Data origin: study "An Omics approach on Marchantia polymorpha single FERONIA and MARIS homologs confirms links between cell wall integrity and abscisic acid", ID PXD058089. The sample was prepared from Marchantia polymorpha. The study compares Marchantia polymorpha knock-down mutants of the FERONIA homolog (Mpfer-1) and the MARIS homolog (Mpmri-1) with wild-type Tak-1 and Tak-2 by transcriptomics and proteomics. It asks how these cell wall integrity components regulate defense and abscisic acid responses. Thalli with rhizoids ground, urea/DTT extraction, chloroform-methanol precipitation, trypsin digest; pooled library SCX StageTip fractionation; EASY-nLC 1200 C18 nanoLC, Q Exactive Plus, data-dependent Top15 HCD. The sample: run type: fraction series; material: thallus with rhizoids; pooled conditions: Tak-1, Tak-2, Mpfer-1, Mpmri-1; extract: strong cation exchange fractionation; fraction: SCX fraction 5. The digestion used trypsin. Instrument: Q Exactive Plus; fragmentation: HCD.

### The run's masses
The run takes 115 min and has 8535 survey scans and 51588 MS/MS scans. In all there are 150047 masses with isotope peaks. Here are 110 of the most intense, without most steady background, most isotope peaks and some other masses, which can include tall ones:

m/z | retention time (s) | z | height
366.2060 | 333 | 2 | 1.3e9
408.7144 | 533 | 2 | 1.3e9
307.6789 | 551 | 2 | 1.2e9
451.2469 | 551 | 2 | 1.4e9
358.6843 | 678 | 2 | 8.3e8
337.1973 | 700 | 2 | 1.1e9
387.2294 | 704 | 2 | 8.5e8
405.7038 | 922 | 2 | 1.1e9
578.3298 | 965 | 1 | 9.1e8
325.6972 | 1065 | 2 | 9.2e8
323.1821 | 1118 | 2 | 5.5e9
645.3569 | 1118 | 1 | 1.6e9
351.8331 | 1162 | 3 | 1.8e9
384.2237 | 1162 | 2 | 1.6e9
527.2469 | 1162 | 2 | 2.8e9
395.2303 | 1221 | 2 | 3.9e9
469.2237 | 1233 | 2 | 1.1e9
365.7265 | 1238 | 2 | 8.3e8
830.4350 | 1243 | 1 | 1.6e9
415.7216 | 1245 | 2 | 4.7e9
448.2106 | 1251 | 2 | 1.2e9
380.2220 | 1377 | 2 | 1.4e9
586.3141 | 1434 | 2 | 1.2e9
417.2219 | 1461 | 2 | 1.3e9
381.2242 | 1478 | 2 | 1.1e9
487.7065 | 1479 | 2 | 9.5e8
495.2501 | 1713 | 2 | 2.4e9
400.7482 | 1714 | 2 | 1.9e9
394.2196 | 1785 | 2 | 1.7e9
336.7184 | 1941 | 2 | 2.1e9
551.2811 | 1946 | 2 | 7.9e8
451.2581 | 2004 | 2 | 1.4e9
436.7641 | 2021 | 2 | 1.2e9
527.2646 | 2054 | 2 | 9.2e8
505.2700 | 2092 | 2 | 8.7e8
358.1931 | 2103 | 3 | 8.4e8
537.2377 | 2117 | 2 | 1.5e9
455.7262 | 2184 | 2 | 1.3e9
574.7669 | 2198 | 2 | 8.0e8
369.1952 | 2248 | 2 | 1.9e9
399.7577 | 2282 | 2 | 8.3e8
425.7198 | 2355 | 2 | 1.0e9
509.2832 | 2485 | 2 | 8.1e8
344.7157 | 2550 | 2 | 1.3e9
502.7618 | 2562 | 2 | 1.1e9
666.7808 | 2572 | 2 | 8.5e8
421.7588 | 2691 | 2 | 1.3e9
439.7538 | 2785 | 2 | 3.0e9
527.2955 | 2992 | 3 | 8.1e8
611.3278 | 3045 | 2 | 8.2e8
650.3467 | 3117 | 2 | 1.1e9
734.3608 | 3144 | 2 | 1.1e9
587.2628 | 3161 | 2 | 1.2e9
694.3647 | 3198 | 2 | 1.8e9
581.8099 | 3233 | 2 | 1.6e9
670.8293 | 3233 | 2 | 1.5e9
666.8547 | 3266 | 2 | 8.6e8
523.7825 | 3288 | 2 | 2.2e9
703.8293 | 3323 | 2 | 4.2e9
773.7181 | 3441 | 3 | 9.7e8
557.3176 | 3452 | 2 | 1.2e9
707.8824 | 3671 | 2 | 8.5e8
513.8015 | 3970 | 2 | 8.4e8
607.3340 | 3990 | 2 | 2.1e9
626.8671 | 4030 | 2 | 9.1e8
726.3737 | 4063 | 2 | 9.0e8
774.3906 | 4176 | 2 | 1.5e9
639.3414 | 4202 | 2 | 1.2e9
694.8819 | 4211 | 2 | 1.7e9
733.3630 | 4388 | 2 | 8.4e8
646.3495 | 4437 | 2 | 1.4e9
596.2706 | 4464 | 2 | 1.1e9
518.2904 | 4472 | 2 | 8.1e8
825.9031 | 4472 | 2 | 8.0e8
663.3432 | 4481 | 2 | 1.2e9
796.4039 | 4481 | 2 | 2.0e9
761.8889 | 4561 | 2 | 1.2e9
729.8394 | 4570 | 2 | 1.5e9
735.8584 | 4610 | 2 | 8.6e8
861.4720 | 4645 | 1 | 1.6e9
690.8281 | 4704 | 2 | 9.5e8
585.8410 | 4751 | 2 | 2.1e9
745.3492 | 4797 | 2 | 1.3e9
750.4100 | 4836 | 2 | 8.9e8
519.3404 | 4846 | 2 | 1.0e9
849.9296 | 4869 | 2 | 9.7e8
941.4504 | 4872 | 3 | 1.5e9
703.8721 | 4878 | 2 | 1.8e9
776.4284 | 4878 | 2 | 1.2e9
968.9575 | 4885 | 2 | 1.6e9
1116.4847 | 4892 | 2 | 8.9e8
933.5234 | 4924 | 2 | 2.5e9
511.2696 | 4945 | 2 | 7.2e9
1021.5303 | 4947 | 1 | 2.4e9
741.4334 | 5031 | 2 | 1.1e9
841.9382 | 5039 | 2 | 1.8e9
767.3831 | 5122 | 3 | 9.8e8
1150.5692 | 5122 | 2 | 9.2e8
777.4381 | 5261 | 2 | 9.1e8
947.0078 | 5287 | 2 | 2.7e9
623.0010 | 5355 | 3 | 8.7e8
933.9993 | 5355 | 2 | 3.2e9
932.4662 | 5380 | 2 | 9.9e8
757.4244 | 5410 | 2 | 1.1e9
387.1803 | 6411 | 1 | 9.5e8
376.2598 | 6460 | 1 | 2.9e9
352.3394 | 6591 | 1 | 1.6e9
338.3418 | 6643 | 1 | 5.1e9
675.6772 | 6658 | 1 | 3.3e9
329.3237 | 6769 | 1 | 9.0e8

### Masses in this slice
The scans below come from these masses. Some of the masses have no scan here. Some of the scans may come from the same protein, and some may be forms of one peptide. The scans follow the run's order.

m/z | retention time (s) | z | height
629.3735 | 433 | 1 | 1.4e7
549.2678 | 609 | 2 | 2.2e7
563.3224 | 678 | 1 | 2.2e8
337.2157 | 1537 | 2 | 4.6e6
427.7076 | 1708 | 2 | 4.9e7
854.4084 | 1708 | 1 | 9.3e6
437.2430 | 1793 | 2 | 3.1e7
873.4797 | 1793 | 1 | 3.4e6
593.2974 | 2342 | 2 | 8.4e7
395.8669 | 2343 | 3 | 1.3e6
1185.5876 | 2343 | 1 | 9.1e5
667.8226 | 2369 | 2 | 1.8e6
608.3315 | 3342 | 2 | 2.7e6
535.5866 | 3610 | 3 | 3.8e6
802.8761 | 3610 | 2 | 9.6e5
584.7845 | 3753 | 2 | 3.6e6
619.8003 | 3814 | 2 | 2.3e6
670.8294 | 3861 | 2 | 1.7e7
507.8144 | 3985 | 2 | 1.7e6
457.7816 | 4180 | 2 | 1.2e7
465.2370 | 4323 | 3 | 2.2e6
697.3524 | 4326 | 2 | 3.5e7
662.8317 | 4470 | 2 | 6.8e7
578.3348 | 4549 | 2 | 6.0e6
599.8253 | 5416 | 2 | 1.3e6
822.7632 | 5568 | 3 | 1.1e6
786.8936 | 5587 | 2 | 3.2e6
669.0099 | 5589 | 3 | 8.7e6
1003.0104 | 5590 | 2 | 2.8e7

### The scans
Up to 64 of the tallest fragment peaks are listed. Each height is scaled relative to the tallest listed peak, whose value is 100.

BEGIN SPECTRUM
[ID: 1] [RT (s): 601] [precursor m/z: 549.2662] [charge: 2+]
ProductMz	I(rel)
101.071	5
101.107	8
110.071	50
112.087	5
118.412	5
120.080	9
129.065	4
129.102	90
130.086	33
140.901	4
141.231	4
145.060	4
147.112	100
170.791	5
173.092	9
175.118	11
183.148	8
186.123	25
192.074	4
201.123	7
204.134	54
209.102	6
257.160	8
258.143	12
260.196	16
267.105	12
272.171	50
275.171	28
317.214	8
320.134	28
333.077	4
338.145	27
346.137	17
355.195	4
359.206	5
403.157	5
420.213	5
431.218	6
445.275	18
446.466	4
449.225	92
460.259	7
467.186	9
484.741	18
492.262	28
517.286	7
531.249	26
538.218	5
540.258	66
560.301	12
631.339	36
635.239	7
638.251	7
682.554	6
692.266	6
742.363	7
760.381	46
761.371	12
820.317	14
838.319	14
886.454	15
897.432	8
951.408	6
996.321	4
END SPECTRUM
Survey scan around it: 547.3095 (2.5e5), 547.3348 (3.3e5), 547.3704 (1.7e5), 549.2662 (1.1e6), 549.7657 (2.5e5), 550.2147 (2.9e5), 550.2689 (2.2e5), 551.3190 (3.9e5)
Labelled peaks:
147.112	y1
260.196	y2
317.214	y3
445.275	y5
560.301	y6
631.339	y7
760.381	y8
897.432	y9
449.225	y9 2+
484.741	y10 2+
338.145	b3
467.186	b4
538.218	b5
838.319	b9
951.408	b10
129.102	y1-H2O
130.086	y1-NH3
742.363	y8-H2O
320.134	b3-H2O
635.239	b6-H2O
692.266	b7-H2O
820.317	b9-H2O
173.092	a2
540.258	precursor-H2O 2+
101.071	internal-GA-CO
129.065	internal-GA
209.102	internal-AH
267.105	internal-HE
101.107	Imm-K
110.071	Imm-H
Assignment: EAHEADGAGLK, firm, 99%
From: RING-Gid-type domain-containing protein (AXG93_3256s1850, A0A176VJ10)

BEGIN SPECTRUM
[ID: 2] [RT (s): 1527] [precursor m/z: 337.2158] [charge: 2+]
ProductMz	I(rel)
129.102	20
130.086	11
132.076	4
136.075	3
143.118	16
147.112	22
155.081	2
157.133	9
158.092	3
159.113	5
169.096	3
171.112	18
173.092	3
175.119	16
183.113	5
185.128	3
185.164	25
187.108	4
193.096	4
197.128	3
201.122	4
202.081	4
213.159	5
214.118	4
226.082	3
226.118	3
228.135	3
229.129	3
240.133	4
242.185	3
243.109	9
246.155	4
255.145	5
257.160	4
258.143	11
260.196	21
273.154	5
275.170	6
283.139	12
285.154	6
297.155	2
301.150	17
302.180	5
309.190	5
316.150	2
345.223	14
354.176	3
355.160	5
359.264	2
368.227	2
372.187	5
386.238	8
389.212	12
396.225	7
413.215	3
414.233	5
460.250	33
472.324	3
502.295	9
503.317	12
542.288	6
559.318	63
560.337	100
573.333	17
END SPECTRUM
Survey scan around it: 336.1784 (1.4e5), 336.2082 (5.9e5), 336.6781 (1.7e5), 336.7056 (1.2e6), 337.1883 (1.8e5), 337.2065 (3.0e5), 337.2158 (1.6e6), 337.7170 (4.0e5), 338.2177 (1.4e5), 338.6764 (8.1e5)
Labelled peaks:
147.112	y1
260.196	y2
359.264	y3
503.317	y5
560.337	y6
171.112	b2
228.135	b3
414.233	b5
129.102	y1-H2O
130.086	y1-NH3
242.185	y2-H2O
297.155	b4-H2O
396.225	b5-H2O
143.118	a2
386.238	a5
202.081	internal-GGS
301.150	internal-GGSV
Assignment: IGGSVLK, firm, 99%
From: C-CAP/cofactor C-like domain-containing protein (AXG93_613s1030, A0A176VNS2)

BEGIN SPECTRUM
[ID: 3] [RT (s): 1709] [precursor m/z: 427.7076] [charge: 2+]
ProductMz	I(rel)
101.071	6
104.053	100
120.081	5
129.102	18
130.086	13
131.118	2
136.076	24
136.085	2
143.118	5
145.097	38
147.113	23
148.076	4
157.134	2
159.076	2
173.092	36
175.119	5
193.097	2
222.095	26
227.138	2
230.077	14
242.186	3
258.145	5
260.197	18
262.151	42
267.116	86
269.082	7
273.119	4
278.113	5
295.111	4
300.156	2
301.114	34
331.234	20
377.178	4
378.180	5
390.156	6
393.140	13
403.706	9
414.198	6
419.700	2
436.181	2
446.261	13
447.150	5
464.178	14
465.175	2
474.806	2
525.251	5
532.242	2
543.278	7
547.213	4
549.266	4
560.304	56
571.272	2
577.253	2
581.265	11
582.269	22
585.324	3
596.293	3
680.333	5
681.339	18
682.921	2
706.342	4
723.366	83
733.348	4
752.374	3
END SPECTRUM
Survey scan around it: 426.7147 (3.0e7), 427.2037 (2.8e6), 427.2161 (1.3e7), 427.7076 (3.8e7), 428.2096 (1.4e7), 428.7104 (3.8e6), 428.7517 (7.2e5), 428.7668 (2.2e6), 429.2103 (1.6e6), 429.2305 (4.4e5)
Labelled peaks:
147.113	y1
260.197	y2
331.234	y3
446.261	y4
560.304	y5
723.366	y6
295.111	b2
129.102	y1-H2O
130.086	y1-NH3
242.186	y2-H2O
543.278	y5-NH3
706.342	y6-NH3
267.116	a2
230.077	internal-ND
278.113	internal-YN
300.156	internal-DAL
301.114	internal-NDA
393.140	internal-YND
414.198	internal-NDAL
464.178	internal-YNDA
104.053	Imm-M
136.076	Imm-Y
Assignment: MYNDALK, firm, 99%
From: Coatomer subunit epsilon (Mp_1g28220, A0AAF6AV57)

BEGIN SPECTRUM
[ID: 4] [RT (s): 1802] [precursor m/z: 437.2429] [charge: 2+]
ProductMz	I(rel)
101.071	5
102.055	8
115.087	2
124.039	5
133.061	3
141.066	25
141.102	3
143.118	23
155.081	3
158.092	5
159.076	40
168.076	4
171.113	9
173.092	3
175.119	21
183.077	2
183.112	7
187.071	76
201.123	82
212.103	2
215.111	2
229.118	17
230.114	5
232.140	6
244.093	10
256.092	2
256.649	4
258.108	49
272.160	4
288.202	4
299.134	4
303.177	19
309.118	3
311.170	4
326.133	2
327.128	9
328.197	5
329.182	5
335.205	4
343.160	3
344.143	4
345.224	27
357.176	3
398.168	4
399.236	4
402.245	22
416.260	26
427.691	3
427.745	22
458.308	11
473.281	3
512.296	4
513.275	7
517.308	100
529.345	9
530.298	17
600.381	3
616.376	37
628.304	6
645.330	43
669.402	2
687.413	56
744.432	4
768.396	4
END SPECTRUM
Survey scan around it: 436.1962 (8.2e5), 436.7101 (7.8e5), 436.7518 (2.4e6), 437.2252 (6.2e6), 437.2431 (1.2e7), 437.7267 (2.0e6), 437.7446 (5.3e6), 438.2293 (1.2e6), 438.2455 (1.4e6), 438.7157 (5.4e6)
Labelled peaks:
175.119	y1
288.202	y2
345.224	y3
416.260	y4
517.308	y5
616.376	y6
687.413	y7
187.071	b2
258.108	b3
357.176	b4
158.092	y1-NH3
328.197	y3-NH3
399.236	y4-NH3
669.402	y7-H2O
335.205	y7-H2O 2+
159.076	a2
230.114	a3
329.182	a4
143.118	internal-AV-CO
155.081	internal-TA-H2O
171.113	internal-AV
173.092	internal-TA
183.112	internal-VT-H2O
201.123	internal-VT
272.160	internal-AVT
102.055	Imm-E
Assignment: GEAVTAGLR, firm, 99%
From: C-CAP/cofactor C-like domain-containing protein (AXG93_613s1030, A0A176VNS2)

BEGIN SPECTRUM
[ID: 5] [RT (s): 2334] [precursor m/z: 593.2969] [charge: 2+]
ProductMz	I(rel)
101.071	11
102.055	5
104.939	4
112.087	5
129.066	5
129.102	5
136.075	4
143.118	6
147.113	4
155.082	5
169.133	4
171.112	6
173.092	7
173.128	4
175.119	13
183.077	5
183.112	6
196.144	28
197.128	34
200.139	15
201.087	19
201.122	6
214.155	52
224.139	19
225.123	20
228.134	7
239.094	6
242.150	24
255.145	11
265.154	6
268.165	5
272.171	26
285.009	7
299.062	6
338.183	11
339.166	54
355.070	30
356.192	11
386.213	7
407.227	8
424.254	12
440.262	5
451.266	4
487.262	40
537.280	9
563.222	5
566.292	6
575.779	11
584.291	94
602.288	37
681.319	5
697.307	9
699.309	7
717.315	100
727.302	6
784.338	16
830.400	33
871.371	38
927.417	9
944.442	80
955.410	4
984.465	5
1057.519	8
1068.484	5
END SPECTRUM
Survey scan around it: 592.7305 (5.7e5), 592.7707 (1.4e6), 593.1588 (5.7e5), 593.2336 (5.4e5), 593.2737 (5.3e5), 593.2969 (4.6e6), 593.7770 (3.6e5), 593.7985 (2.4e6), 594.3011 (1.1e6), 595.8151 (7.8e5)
Labelled peaks:
175.119	y1
272.171	y2
386.213	y3
487.262	y4
602.288	y5
717.315	y6
830.400	y7
944.442	y8
1057.519	y9
242.150	b2
356.192	b3
255.145	y2-NH3
699.309	y6-H2O
927.417	y8-NH3
224.139	b2-H2O
225.123	b2-NH3
338.183	b3-H2O
339.166	b3-NH3
451.266	b4-H2O
566.292	b5-H2O
681.319	b6-H2O
101.071	a1
214.155	a2
584.291	precursor-H2O 2+
200.139	internal-LN-CO
228.134	internal-LN
112.087	Imm-R-NH3
Assignment: QLNIDDTNPR, firm, 99%
From: C-CAP/cofactor C-like domain-containing protein (AXG93_613s1030, A0A176VNS2)
Probable second peptide in the scan: EAISSC[+57.0215]GSAFR, 2+, precursor 592.77. Ions: b2 201.087, y5 537.280, y6 697.307, y7 784.338, y8 871.371

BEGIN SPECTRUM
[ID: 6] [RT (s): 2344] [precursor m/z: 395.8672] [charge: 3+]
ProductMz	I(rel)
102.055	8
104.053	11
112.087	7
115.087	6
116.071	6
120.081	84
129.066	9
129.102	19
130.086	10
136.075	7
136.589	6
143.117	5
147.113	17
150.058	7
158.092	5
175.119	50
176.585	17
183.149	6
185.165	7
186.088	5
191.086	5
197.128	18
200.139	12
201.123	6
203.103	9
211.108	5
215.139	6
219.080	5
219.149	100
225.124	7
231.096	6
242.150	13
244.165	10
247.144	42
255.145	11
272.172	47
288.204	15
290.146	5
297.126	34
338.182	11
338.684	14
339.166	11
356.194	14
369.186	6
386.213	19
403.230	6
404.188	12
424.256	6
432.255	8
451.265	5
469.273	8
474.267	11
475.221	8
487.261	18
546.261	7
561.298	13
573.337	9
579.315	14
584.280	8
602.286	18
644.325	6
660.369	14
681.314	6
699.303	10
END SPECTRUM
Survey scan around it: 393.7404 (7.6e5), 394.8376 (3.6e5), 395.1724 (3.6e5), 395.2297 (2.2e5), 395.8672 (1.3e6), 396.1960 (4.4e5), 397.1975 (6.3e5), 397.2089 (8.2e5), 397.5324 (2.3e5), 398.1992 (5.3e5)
The same neutral mass as scan 5, in a different charge state and at about the same time. Shared peaks include scan 5's b2, b3, y1, y2, y3, y4 and y5.
Labelled peaks:
175.119	y1
272.172	y2
136.589	y2 2+
386.213	y3
487.261	y4
602.286	y5
242.150	b2
356.194	b3
469.273	b4
158.092	y1-NH3
255.145	y2-NH3
369.186	y3-NH3
584.280	y5-H2O
699.303	y6-H2O
225.124	b2-NH3
338.182	b3-H2O
339.166	b3-NH3
451.265	b4-H2O
681.314	b6-H2O
112.087	Imm-R-NH3
Assignment: QLNIDDTNPR, firm, 99%
From: C-CAP/cofactor C-like domain-containing protein (AXG93_613s1030, A0A176VNS2)

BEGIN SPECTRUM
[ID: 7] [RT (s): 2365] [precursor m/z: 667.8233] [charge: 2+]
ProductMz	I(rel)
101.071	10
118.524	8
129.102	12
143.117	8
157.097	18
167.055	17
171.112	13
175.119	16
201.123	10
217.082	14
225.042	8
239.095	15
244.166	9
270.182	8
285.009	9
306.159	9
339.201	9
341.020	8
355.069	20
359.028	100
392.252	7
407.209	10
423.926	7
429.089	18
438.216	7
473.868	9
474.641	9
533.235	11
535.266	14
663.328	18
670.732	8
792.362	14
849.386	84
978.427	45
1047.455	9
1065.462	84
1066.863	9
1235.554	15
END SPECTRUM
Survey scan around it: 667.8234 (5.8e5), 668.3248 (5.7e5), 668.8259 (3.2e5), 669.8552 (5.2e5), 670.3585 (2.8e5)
Labelled peaks:
175.119	y1
306.159	y2
407.209	y3
535.266	y4
663.328	y5
792.362	y6
849.386	y7
978.427	y8
1065.462	y9
533.235	y9 2+
1235.554	y11
157.097	b2
270.182	b3
1047.455	y9-H2O
339.201	b4-H2O
129.102	a2
143.117	internal-GL-CO
171.112	internal-GL
201.123	internal-LS
217.082	internal-SE
101.071	Imm-Q
Assignment: VGLSEGEQQTMR, firm, 99%
From: Glycosyltransferase family 92 protein (AXG93_4034s1070, A0A176WP82)

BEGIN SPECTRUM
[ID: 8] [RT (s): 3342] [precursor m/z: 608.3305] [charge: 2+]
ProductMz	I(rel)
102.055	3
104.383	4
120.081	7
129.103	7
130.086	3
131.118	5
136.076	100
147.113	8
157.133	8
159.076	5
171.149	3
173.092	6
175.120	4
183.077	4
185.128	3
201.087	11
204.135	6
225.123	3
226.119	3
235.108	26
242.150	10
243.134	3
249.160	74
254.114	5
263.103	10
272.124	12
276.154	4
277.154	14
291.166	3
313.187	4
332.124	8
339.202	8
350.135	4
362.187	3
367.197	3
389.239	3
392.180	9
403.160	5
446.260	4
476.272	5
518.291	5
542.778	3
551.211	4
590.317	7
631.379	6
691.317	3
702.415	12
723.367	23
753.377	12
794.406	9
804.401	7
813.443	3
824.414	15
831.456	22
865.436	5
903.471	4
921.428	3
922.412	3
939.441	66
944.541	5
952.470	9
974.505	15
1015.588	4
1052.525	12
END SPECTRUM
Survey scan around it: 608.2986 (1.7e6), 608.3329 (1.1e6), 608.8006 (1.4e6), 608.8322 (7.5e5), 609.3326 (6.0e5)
Labelled peaks:
147.113	y1
204.135	y2
518.291	y5
631.379	y6
702.415	y7
831.456	y8
944.541	y9
1015.588	y10
201.087	b2
272.124	b3
129.103	y1-H2O
130.086	y1-NH3
813.443	y8-H2O
183.077	b2-H2O
254.114	b3-H2O
367.197	b4-H2O
794.406	b8-H2O
1052.525	b11-NH3
102.055	a1
173.092	a2
Assignment: EAAIEAINTVGK, firm, 99%
From: Aminotransferase class I/classII large domain-containing protein (AXG93_3253s1180, A0A176WRZ8)
Probable second peptide in the scan: YLDAYNSLEK, 2+, precursor 608.30. Ions: y2 276.154, b2 277.154, y3 389.239, b3 392.180, y4 476.272, y5 590.317, y6 753.377, y7 824.414, y8 939.441

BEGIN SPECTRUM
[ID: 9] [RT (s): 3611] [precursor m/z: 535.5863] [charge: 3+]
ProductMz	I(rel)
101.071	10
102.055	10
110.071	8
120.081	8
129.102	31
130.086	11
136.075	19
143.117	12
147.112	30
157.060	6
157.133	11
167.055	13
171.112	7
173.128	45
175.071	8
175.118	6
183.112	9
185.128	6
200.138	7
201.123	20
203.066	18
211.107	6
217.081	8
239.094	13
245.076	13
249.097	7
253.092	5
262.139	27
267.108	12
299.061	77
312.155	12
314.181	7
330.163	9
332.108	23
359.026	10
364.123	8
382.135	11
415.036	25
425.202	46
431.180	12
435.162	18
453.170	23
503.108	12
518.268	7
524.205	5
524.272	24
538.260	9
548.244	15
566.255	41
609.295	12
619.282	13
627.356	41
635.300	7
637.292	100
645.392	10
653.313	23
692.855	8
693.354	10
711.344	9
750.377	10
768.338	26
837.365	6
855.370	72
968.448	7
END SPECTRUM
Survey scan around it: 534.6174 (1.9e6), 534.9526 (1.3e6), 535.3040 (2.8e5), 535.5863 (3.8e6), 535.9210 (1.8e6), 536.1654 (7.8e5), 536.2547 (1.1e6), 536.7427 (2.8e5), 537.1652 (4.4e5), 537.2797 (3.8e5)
Labelled peaks:
147.112	y1
262.139	y2
425.202	y3
524.272	y4
653.313	y5
768.338	y6
855.370	y7
968.448	y8
267.108	b2
382.135	b3
453.170	b4
566.255	b5
637.292	b6
750.377	b7
129.102	y1-H2O
130.086	y1-NH3
635.300	y5-H2O
837.365	y7-H2O
249.097	b2-H2O
364.123	b3-H2O
435.162	b4-H2O
548.244	b5-H2O
619.282	b6-H2O
102.055	a1
538.260	a5
609.295	a6
157.133	internal-AL-CO
173.128	internal-IS-CO
175.071	internal-SD-CO
183.112	internal-IS-H2O
185.128	internal-AL
201.123	internal-IS
203.066	internal-SD
217.081	internal-DE-CO
245.076	internal-DE
253.092	internal-HD
332.108	internal-SDE
110.071	Imm-H
136.075	Imm-Y
Assignment: EHDALAISDEVYDK, firm, 99%
From: Aminotransferase class I/classII large domain-containing protein (AXG93_3253s1180, A0A176WRZ8)

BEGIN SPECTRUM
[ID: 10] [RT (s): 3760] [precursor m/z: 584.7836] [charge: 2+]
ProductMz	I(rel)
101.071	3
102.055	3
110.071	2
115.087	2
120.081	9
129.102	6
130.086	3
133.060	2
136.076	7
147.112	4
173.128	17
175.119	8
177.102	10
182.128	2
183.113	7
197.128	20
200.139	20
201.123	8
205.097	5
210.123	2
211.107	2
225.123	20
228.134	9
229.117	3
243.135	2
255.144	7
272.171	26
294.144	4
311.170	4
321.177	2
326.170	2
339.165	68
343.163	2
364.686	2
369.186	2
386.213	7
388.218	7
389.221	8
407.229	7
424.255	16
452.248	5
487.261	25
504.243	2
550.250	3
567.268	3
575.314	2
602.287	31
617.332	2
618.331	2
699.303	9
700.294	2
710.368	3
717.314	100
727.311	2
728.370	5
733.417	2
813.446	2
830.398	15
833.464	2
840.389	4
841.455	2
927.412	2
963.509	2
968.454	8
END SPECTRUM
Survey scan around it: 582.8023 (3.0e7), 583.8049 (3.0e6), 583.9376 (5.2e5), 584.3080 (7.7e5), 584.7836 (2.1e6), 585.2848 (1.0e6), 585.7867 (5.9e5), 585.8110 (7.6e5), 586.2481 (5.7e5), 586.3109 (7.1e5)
Relative to scan 5, this peptide measures about 17.03 Da lighter. Shared peaks include scan 5's y1, y2, y3, y4, y5, y6 and y7. Moved by the same mass: that scan's b2 to 225.123, b3 to 339.165.
Labelled peaks:
175.119	y1
272.171	y2
386.213	y3
487.261	y4
602.287	y5
717.314	y6
830.398	y7
225.123	b2
339.165	b3
452.248	b4
255.144	y2-NH3
369.186	y3-NH3
699.303	y6-H2O
700.294	y6-NH3
927.412	y8-NH3
550.250	b5-NH3
197.128	a2
311.170	a3
424.255	a4
200.139	internal-LN-CO
201.123	internal-ID-CO
228.134	internal-LN
229.117	internal-ID
343.163	internal-NID
101.071	Imm-Q
Assignment: [-17.0265]-QLNIDDTNPR, firm, 99%
From: C-CAP/cofactor C-like domain-containing protein (AXG93_613s1030, A0A176VNS2)

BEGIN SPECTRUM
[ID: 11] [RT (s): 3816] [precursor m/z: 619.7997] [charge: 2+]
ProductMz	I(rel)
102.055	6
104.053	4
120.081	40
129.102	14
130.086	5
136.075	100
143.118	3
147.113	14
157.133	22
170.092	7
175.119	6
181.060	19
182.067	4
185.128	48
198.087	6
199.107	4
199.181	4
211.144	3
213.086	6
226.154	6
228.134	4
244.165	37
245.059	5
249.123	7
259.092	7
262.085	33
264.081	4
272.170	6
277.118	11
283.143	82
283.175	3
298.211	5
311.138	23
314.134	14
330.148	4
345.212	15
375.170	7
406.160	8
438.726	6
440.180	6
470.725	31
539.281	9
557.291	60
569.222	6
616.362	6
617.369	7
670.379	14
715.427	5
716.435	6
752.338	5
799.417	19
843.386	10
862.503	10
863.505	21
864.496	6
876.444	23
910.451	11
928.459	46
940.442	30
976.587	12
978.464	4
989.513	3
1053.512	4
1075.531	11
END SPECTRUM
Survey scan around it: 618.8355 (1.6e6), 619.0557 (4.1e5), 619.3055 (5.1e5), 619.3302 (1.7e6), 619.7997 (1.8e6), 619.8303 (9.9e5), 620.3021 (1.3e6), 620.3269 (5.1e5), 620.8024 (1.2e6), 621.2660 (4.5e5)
Labelled peaks:
147.113	y1
244.165	y2
345.212	y3
557.291	y5
670.379	y6
799.417	y7
928.459	y8
1075.531	y9
311.138	b2
440.180	b3
569.222	b4
129.102	y1-H2O
130.086	y1-NH3
226.154	y2-H2O
539.281	y5-H2O
910.451	y8-H2O
283.143	a2
199.107	internal-TP
211.144	internal-IP
213.086	internal-PD
249.123	internal-FE-CO
259.092	internal-EE
277.118	internal-FE
314.134	internal-PDT
406.160	internal-FEE
102.055	Imm-E
120.081	Imm-F
136.075	Imm-Y
Assignment: YFEEIPDTPK, firm, 99%
From: START domain-containing protein (AXG93_773s1490, A0A176WA50)

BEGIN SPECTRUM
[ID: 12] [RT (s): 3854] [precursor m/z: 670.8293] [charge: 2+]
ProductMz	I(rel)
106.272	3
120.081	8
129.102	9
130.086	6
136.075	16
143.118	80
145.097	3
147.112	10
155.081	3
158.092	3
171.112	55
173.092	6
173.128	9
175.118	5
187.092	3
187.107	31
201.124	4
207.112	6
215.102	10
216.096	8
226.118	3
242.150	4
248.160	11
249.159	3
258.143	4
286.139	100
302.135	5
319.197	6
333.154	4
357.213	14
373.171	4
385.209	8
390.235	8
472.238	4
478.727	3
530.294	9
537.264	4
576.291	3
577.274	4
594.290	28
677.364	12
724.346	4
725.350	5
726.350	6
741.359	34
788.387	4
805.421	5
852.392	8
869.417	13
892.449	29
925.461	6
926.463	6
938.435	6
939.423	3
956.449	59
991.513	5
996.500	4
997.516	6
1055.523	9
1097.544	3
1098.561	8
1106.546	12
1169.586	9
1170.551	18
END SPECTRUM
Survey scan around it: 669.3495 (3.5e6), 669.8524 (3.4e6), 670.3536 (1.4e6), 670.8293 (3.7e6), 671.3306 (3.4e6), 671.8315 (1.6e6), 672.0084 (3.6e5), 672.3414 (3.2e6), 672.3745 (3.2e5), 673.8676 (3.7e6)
Labelled peaks:
147.112	y1
248.160	y2
319.197	y3
390.235	y4
537.264	y5
594.290	y6
741.359	y7
869.417	y8
956.449	y9
478.727	y9 2+
1055.523	y10
1170.551	y11
171.112	b2
286.139	b3
385.209	b4
472.238	b5
129.102	y1-H2O
130.086	y1-NH3
530.294	y6-CH4SO
677.364	y7-CH4SO
805.421	y8-CH4SO
852.392	y8-NH3
892.449	y9-CH4SO
938.435	y9-H2O
939.423	y9-NH3
991.513	y10-CH4SO
1106.546	y11-CH4SO
143.118	a2
258.143	a3
357.213	a4
145.097	internal-AT-CO
155.081	internal-AT-H2O
173.092	internal-AT
187.107	internal-VS
215.102	internal-DV
216.096	internal-SQ
302.135	internal-DVS
333.154	internal-QFG
120.081	Imm-F
Assignment: GIDVSQFGM[+15.9949]AATK, firm, 99%
From: C-CAP/cofactor C-like domain-containing protein (AXG93_613s1030, A0A176VNS2)

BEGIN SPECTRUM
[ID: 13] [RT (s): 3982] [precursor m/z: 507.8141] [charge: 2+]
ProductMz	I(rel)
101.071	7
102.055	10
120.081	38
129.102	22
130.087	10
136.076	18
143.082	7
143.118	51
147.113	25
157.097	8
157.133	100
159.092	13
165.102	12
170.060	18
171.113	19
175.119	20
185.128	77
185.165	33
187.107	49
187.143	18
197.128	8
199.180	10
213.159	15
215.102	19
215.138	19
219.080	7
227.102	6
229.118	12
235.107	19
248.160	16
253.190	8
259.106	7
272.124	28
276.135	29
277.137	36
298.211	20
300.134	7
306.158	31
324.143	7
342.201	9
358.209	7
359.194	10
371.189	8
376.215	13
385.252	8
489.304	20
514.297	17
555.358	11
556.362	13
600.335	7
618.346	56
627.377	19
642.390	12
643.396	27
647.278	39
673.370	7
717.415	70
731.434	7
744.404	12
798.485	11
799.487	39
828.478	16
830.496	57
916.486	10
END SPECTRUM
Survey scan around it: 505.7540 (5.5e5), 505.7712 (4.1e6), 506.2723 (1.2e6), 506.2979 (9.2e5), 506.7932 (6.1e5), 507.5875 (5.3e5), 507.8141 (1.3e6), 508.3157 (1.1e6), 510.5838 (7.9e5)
Labelled peaks:
147.113	y1
248.160	y2
376.215	y3
489.304	y4
618.346	y5
717.415	y6
830.496	y7
185.128	b2
298.211	b3
129.102	y1-H2O
130.087	y1-NH3
358.209	y3-H2O
359.194	y3-NH3
600.335	y5-H2O
157.133	a2
342.201	internal-LVE
101.071	Imm-Q
102.055	Imm-E
Assignment: ALLVELQTK, firm, 99%
From: RING-Gid-type domain-containing protein (AXG93_3256s1850, A0A176VJ10)
Probable second peptide in the scan: DVGVSPGLLR, 2+, precursor 506.79. Ions: y1 175.119, b2 215.102, b3 272.124, b4 371.189, y5 555.358, y6 642.390, y8 798.485

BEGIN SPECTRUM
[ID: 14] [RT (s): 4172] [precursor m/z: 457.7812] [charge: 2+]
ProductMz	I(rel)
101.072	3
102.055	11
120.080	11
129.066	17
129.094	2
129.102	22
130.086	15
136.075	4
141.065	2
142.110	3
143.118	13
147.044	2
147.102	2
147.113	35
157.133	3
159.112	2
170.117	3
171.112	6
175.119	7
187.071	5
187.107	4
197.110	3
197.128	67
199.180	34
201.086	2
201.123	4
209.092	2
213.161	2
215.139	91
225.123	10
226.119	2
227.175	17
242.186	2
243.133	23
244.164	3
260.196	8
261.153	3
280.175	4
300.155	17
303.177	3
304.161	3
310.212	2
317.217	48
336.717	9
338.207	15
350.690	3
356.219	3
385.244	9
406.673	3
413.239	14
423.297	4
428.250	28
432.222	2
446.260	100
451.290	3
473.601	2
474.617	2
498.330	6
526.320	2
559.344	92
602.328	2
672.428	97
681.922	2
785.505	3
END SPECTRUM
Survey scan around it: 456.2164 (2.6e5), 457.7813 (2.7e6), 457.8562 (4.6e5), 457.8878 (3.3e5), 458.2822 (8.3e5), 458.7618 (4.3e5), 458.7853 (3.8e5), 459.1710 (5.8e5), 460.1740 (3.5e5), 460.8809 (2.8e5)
Labelled peaks:
147.113	y1
260.196	y2
317.217	y3
446.260	y4
559.344	y5
280.175	y5 2+
672.428	y6
336.717	y6 2+
785.505	y7
243.133	b2
356.219	b3
129.102	y1-H2O
130.086	y1-NH3
242.186	y2-H2O
428.250	y4-H2O
225.123	b2-H2O
338.207	b3-H2O
451.290	b4-H2O
102.055	a1
215.139	a2
143.118	internal-GL-CO
171.112	internal-GL
187.071	internal-EG
199.180	internal-IL-CO
227.175	internal-IL
300.155	internal-IEG
413.239	internal-LIEG
Assignment: EILIEGLK, firm, 99%
From: Aminotransferase class I/classII large domain-containing protein (AXG93_3253s1180, A0A176WRZ8)

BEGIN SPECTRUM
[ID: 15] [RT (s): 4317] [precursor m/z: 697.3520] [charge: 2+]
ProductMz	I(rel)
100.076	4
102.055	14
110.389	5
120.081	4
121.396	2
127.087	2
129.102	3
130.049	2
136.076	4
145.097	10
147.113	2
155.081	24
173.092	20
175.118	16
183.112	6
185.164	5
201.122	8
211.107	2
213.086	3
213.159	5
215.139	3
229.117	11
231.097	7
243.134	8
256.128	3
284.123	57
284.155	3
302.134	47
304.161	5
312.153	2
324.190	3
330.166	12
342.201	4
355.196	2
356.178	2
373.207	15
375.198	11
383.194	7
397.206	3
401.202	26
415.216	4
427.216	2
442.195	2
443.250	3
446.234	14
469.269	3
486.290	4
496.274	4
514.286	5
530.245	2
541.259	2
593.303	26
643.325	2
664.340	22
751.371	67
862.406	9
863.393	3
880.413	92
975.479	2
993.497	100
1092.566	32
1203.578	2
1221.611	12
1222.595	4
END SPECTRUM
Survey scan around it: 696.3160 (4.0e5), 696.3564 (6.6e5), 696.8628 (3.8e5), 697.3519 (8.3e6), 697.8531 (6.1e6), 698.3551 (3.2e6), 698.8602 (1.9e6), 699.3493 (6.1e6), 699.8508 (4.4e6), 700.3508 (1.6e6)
Labelled peaks:
175.118	y1
304.161	y2
375.198	y3
446.234	y4
593.303	y5
664.340	y6
751.371	y7
880.413	y8
993.497	y9
1092.566	y10
1221.611	y11
173.092	b2
302.134	b3
401.202	b4
514.286	b5
643.325	b6
862.406	y8-H2O
863.393	y8-NH3
975.479	y9-H2O
155.081	b2-H2O
284.123	b3-H2O
383.194	b4-H2O
496.274	b5-H2O
145.097	a2
373.207	a4
486.290	a5
185.164	internal-VL-CO
201.122	internal-EV-CO
211.107	internal-EV-H2O
213.086	internal-TE-H2O
213.159	internal-VL
215.139	internal-LE-CO
229.117	internal-EV
231.097	internal-TE
243.134	internal-LE
312.153	internal-TEV-H2O
324.190	internal-EVL-H2O
330.166	internal-TEV
342.201	internal-EVL
443.250	internal-TEVL
102.055	Imm-E
120.081	Imm-F
Assignment: ATEVLESAFAAER, firm, 99%
From: C-CAP/cofactor C-like domain-containing protein (AXG93_613s1030, A0A176VNS2)

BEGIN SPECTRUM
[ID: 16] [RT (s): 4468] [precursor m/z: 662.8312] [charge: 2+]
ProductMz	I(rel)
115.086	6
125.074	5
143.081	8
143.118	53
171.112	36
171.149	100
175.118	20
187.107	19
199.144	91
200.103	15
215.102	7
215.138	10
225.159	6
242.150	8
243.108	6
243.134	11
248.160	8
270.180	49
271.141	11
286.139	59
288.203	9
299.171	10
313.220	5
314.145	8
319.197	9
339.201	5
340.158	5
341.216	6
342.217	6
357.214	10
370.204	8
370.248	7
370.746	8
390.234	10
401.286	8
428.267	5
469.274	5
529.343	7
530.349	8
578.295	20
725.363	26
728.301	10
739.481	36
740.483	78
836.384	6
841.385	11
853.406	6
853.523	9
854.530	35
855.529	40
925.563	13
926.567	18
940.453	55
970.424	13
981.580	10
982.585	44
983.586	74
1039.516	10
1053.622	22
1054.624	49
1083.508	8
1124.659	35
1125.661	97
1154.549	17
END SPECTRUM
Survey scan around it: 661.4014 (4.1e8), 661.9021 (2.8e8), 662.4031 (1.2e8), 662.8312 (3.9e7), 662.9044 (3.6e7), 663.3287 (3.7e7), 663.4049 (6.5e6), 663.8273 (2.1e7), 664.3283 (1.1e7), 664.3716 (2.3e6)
Compared with scan 12, this peptide measures about 16.00 Da lighter. The peaks in common include that scan's b2, b3, y2, y3 and y4. Shifted by that mass: that scan's y6 to 578.295, y7 to 725.363, y9 to 940.453, y10 to 1039.516, y11 to 1154.549.
Labelled peaks:
248.160	y2
319.197	y3
390.234	y4
578.295	y6
725.363	y7
940.453	y9
1039.516	y10
1154.549	y11
171.112	b2
286.139	b3
143.118	a2
Assignment: GIDVSQFGMAATK, firm, 99%
From: C-CAP/cofactor C-like domain-containing protein (AXG93_613s1030, A0A176VNS2)
Probable second peptide in the scan: VVAAGANPIQIIR, 2+, precursor 661.40. Ions: y1 175.118, b2 199.144, b3 270.180, y2 288.203, b4 341.216, y3 401.286, b6 469.274, y4 529.343, y6 739.481, y7 853.523, y9 981.580

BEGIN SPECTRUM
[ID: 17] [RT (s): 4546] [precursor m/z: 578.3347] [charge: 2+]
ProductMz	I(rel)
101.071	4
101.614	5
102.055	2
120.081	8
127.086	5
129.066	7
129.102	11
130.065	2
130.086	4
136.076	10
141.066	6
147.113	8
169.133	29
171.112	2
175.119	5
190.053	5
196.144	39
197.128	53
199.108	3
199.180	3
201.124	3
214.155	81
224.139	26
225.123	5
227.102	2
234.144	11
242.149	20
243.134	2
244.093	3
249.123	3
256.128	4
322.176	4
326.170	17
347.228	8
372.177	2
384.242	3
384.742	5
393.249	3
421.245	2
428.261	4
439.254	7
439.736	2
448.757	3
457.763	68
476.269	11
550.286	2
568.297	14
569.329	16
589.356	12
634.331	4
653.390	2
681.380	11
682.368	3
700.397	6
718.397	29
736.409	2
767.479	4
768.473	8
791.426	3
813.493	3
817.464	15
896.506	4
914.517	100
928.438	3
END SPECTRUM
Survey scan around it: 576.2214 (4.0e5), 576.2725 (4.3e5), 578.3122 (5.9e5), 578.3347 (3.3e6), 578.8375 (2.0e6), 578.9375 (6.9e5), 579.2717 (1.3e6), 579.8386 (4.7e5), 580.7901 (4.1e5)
Labelled peaks:
147.113	y1
234.144	y2
347.228	y3
476.269	y4
589.356	y5
718.397	y6
817.464	y7
914.517	y8
457.763	y8 2+
242.149	b2
129.102	y1-H2O
130.086	y1-NH3
896.506	y8-H2O
448.757	y8-H2O 2+
224.139	b2-H2O
225.123	b2-NH3
322.176	b3-NH3
421.245	b4-NH3
550.286	b5-NH3
791.426	b7-H2O
101.071	a1
214.155	a2
569.329	precursor-H2O 2+
169.133	internal-PV-CO
197.128	internal-PV
201.124	internal-LS
243.134	internal-EI
326.170	internal-PVE
372.177	internal-EIE
439.254	internal-LPVE
568.297	internal-PVEIE
681.380	internal-PVEIEL
102.055	Imm-E
Assignment: QLPVEIELSK, firm, 99%
From: RING-Gid-type domain-containing protein (AXG93_3256s1850, A0A176VJ10)

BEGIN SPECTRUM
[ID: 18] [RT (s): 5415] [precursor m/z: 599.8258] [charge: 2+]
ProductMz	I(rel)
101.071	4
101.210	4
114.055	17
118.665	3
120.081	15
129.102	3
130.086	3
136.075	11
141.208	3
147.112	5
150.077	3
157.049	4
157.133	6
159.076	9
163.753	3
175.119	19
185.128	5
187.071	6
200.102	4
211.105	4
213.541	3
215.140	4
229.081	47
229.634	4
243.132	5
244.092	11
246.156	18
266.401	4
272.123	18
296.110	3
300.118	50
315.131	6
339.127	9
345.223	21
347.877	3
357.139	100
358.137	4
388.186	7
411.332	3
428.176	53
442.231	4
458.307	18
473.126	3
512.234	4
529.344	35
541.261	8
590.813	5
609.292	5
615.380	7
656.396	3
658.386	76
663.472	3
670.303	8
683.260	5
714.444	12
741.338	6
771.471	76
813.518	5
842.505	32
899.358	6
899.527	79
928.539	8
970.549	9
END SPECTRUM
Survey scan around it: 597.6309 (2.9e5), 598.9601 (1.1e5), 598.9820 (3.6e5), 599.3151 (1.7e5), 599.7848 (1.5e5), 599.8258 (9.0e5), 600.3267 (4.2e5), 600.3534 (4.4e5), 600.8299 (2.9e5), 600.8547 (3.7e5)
Labelled peaks:
175.119	y1
246.156	y2
345.223	y3
458.307	y4
529.344	y5
658.386	y6
771.471	y7
842.505	y8
899.527	y9
114.055	b1
229.081	b2
300.118	b3
357.139	b4
428.176	b5
541.261	b6
670.303	b7
741.338	b8
339.127	b4-H2O
272.123	a3
590.813	precursor-H2O 2+
157.133	internal-AL-CO
159.076	internal-DA-CO
185.128	internal-AL
187.071	internal-DA
200.102	internal-AGA
215.140	internal-LE-CO
243.132	internal-LE
244.092	internal-DAG
315.131	internal-DAGA
Assignment: [+42.0106]-ADAGALEALVAR, firm, 99%
From: C-CAP/cofactor C-like domain-containing protein (AXG93_613s1030, A0A176VNS2)

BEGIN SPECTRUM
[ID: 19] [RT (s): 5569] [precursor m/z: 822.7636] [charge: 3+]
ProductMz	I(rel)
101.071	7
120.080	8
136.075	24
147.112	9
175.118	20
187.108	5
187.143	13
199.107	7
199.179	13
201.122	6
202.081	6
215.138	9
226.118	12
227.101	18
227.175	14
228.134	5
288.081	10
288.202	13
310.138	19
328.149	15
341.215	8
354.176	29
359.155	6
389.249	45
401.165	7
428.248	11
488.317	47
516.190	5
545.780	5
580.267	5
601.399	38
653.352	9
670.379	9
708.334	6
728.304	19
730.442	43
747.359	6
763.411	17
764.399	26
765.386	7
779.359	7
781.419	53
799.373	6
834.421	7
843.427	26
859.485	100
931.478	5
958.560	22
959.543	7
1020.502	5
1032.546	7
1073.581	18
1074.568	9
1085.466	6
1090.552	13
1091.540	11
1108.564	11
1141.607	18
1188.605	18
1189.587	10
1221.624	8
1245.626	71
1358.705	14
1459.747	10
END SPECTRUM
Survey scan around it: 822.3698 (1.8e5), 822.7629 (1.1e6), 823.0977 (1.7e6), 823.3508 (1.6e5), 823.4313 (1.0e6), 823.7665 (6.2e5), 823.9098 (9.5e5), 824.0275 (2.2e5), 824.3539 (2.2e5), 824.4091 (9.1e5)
Labelled peaks:
175.118	y1
288.202	y2
389.249	y3
488.317	y4
601.399	y5
730.442	y6
859.485	y7
958.560	y8
1073.581	y9
1188.605	y10
1245.626	y11
1358.705	y12
1459.747	y13
843.427	y15 2+
227.175	b2
341.215	b3
428.248	b4
653.352	b6
781.419	b7
1108.564	b10
834.421	y15-H2O 2+
763.411	b7-H2O
764.399	b7-NH3
1090.552	b10-H2O
1091.540	b10-NH3
199.179	a2
187.143	internal-TI-CO
199.107	internal-PE-CO
201.122	internal-VT
202.081	internal-NS
215.138	internal-TI
226.118	internal-PQ
227.101	internal-PE
228.134	internal-LN
288.081	internal-GDD
310.138	internal-PET-H2O
328.149	internal-PET
354.176	internal-PQQ
401.165	internal-IGDD
580.267	internal-PQQPE
101.071	Imm-Q
Assignment: LLNSPQQPETIGDDVEEIVTLR, firm, 99%
From: Uncharacterized protein (AXG93_402s1420, A0A176WCB6)

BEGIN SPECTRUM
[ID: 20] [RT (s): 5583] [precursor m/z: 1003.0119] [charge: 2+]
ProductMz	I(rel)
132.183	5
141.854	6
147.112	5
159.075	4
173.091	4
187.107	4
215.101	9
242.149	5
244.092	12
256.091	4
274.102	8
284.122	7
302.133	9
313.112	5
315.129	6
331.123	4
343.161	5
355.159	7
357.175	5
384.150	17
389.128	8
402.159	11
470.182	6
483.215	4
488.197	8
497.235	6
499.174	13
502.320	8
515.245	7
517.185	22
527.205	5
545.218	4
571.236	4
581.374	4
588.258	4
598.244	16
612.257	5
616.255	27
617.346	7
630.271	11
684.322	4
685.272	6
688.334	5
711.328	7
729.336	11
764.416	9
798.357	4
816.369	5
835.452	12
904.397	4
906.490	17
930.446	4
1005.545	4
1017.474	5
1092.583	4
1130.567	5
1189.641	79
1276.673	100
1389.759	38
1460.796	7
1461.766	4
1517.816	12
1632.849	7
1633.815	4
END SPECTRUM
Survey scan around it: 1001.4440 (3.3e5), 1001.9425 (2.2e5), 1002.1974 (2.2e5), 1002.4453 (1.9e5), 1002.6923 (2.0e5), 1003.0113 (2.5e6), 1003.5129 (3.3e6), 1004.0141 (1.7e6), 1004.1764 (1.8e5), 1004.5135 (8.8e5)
Labelled peaks:
147.112	y1
502.320	y4
617.346	y5
764.416	y6
835.452	y7
906.490	y8
1092.583	y10
1189.641	y11
1276.673	y12
1389.759	y13
1460.796	y14
1517.816	y15
1632.849	y16
215.101	b2
302.133	b3
488.197	b5
545.218	b6
616.255	b7
729.336	b8
816.369	b9
284.122	b3-H2O
355.159	b4-H2O
470.182	b5-H2O
527.205	b6-H2O
598.244	b7-H2O
711.328	b8-H2O
798.357	b9-H2O
187.107	a2
588.258	a7
159.075	internal-SA
242.149	internal-GAI
244.092	internal-ADG
256.091	internal-DSA-H2O
274.102	internal-DSA
315.129	internal-ADGA
331.123	internal-SADG
357.175	internal-DGAI
389.128	internal-DSAD
Assignment: VDSADGAISPSVAAFDELLK, firm, 99%
From: C-CAP/cofactor C-like domain-containing protein (AXG93_613s1030, A0A176VNS2)

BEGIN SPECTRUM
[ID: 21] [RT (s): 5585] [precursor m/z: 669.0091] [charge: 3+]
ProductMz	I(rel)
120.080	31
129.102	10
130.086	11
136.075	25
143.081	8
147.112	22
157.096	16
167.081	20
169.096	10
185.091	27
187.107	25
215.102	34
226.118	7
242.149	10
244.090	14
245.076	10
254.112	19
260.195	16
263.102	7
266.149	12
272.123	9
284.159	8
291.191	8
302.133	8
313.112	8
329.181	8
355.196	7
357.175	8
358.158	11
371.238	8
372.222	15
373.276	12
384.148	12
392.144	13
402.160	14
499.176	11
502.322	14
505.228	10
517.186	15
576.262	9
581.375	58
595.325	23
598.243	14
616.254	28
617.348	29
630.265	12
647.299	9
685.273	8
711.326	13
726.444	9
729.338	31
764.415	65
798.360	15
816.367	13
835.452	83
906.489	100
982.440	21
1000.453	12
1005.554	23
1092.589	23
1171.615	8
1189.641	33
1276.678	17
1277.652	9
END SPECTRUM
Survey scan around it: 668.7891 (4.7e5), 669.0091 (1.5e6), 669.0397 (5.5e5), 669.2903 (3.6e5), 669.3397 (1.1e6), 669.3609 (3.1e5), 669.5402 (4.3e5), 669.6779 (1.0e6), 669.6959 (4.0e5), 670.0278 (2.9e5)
Same neutral mass as scan 20, in a different charge state and at about the same time. Recurring here: that scan's y4, y5, y6, y7, y8, y10, y11 and y12.
Labelled peaks:
147.112	y1
260.195	y2
373.276	y3
502.322	y4
617.348	y5
764.415	y6
835.452	y7
906.489	y8
1005.554	y9
1092.589	y10
1189.641	y11
595.325	y11 2+
1276.678	y12
215.102	b2
302.133	b3
616.254	b7
729.338	b8
816.367	b9
1000.453	b11
129.102	y1-H2O
130.086	y1-NH3
598.243	b7-H2O
711.326	b8-H2O
798.360	b9-H2O
982.440	b11-H2O
187.107	a2
143.081	internal-AA
157.096	internal-SP-CO
167.081	internal-SP-H2O
185.091	internal-SP
242.149	internal-GAI
244.090	internal-ADG
245.076	internal-DE
254.112	internal-SPS-H2O
263.102	internal-FD
266.149	internal-PSV-H2O
272.123	internal-SPS
284.159	internal-PSV
329.181	internal-GAIS
355.196	internal-PSVA
357.175	internal-DGAI
358.158	internal-DEL
392.144	internal-FDE
505.228	internal-FDEL
120.080	Imm-F
Assignment: VDSADGAISPSVAAFDELLK, firm, 99%
From: C-CAP/cofactor C-like domain-containing protein (AXG93_613s1030, A0A176VNS2)

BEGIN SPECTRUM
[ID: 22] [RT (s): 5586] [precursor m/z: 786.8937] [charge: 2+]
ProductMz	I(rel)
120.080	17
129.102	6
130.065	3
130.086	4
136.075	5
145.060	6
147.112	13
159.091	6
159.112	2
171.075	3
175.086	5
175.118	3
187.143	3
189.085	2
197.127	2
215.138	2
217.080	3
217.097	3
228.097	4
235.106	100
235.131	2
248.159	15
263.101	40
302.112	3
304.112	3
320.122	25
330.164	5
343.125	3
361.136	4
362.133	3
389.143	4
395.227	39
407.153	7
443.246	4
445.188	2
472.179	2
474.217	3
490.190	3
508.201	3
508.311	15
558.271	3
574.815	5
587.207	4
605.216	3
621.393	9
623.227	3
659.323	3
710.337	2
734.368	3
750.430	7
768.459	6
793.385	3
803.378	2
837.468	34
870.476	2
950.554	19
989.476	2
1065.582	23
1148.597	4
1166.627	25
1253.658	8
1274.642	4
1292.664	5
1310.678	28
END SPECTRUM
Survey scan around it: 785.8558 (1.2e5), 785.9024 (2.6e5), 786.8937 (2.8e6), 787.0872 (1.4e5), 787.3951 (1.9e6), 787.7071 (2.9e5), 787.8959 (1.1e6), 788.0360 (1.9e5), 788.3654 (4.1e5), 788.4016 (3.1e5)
Labelled peaks:
147.112	y1
248.159	y2
395.227	y3
508.311	y4
621.393	y5
750.430	y6
837.468	y7
950.554	y8
1065.582	y9
1166.627	y10
1253.658	y11
1310.678	y12
263.101	b2
320.122	b3
407.153	b4
508.201	b5
623.227	b6
129.102	y1-H2O
130.086	y1-NH3
574.815	y10-H2O 2+
1292.664	y12-H2O
302.112	b3-H2O
389.143	b4-H2O
490.190	b5-H2O
605.216	b6-H2O
235.106	a2
145.060	internal-GS
171.075	internal-ST-H2O
189.085	internal-ST
217.080	internal-TD
304.112	internal-STD
330.164	internal-TDL
361.136	internal-GSTD
443.246	internal-LSEL
445.188	internal-DLSE
120.080	Imm-F
Assignment: DFGSTDLSELIFTK, firm, 99%
From: Uncharacterized protein (AXG93_402s1420, A0A176WCB6)

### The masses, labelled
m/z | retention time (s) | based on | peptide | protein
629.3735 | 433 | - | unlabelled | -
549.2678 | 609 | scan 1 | EAHEADGAGLK | RING-Gid-type domain-containing protein (A0A176VJ10)
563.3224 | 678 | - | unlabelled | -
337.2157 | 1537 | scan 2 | IGGSVLK | C-CAP/cofactor C-like domain-containing protein (A0A176VNS2)
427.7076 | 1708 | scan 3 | MYNDALK | Coatomer subunit epsilon (A0AAF6AV57)
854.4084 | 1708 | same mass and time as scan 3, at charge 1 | MYNDALK | Coatomer subunit epsilon (A0AAF6AV57)
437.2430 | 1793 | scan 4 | GEAVTAGLR | C-CAP/cofactor C-like domain-containing protein (A0A176VNS2)
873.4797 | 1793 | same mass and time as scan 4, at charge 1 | GEAVTAGLR | C-CAP/cofactor C-like domain-containing protein (A0A176VNS2)
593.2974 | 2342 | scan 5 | QLNIDDTNPR | C-CAP/cofactor C-like domain-containing protein (A0A176VNS2)
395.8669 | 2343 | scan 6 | QLNIDDTNPR | C-CAP/cofactor C-like domain-containing protein (A0A176VNS2)
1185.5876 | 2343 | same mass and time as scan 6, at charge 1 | QLNIDDTNPR | C-CAP/cofactor C-like domain-containing protein (A0A176VNS2)
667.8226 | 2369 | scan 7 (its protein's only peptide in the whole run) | VGLSEGEQQTMR | Glycosyltransferase family 92 protein (A0A176WP82) (rests on one peptide)
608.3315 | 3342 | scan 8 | EAAIEAINTVGK | Aminotransferase class I/classII large domain-containing protein (A0A176WRZ8)
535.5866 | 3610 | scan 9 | EHDALAISDEVYDK | Aminotransferase class I/classII large domain-containing protein (A0A176WRZ8)
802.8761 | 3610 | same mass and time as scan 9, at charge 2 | EHDALAISDEVYDK | Aminotransferase class I/classII large domain-containing protein (A0A176WRZ8)
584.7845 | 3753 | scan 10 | [-17.0265]-QLNIDDTNPR | C-CAP/cofactor C-like domain-containing protein (A0A176VNS2)
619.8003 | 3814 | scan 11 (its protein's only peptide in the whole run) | YFEEIPDTPK | START domain-containing protein (A0A176WA50) (rests on one peptide)
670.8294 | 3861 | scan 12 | GIDVSQFGM[+15.9949]AATK | C-CAP/cofactor C-like domain-containing protein (A0A176VNS2)
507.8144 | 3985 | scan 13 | ALLVELQTK | RING-Gid-type domain-containing protein (A0A176VJ10)
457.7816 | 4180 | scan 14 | EILIEGLK | Aminotransferase class I/classII large domain-containing protein (A0A176WRZ8)
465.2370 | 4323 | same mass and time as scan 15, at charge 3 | ATEVLESAFAAER | C-CAP/cofactor C-like domain-containing protein (A0A176VNS2)
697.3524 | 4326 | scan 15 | ATEVLESAFAAER | C-CAP/cofactor C-like domain-containing protein (A0A176VNS2)
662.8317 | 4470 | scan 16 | GIDVSQFGMAATK | C-CAP/cofactor C-like domain-containing protein (A0A176VNS2)
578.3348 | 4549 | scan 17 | QLPVEIELSK | RING-Gid-type domain-containing protein (A0A176VJ10)
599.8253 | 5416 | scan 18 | [+42.0106]-ADAGALEALVAR | C-CAP/cofactor C-like domain-containing protein (A0A176VNS2)
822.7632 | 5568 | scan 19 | LLNSPQQPETIGDDVEEIVTLR | Uncharacterized protein (A0A176WCB6)
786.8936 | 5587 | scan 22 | DFGSTDLSELIFTK | Uncharacterized protein (A0A176WCB6)
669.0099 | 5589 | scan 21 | VDSADGAISPSVAAFDELLK | C-CAP/cofactor C-like domain-containing protein (A0A176VNS2)
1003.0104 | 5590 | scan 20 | VDSADGAISPSVAAFDELLK | C-CAP/cofactor C-like domain-containing protein (A0A176VNS2)

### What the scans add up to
- Scans 1, 13 and 17: 3 peptides of RING-Gid-type domain-containing protein (AXG93_3256s1850, A0A176VJ10). These scans cover residues 57-65, 138-148 and 310-319 of its 394 residues.
- Scans 2, 4, 5, 6, 10, 12, 15, 16, 18, 20 and 21: 7 peptides of C-CAP/cofactor C-like domain-containing protein (AXG93_613s1030, A0A176VNS2). These scans cover residues 2-13, 54-73, 86-105, 238-250, 313-321 and 381-390 of its 520 residues.
- Scans 8, 9 and 14: 3 peptides of Aminotransferase class I/classII large domain-containing protein (AXG93_3253s1180, A0A176WRZ8). These scans cover residues 136-147, 281-294 and 386-393 of its 482 residues.
- Scans 19 and 22: 2 peptides of Uncharacterized protein (AXG93_402s1420, A0A176WCB6). These scans cover residues 510-531 and 1240-1253 of its 1322 residues.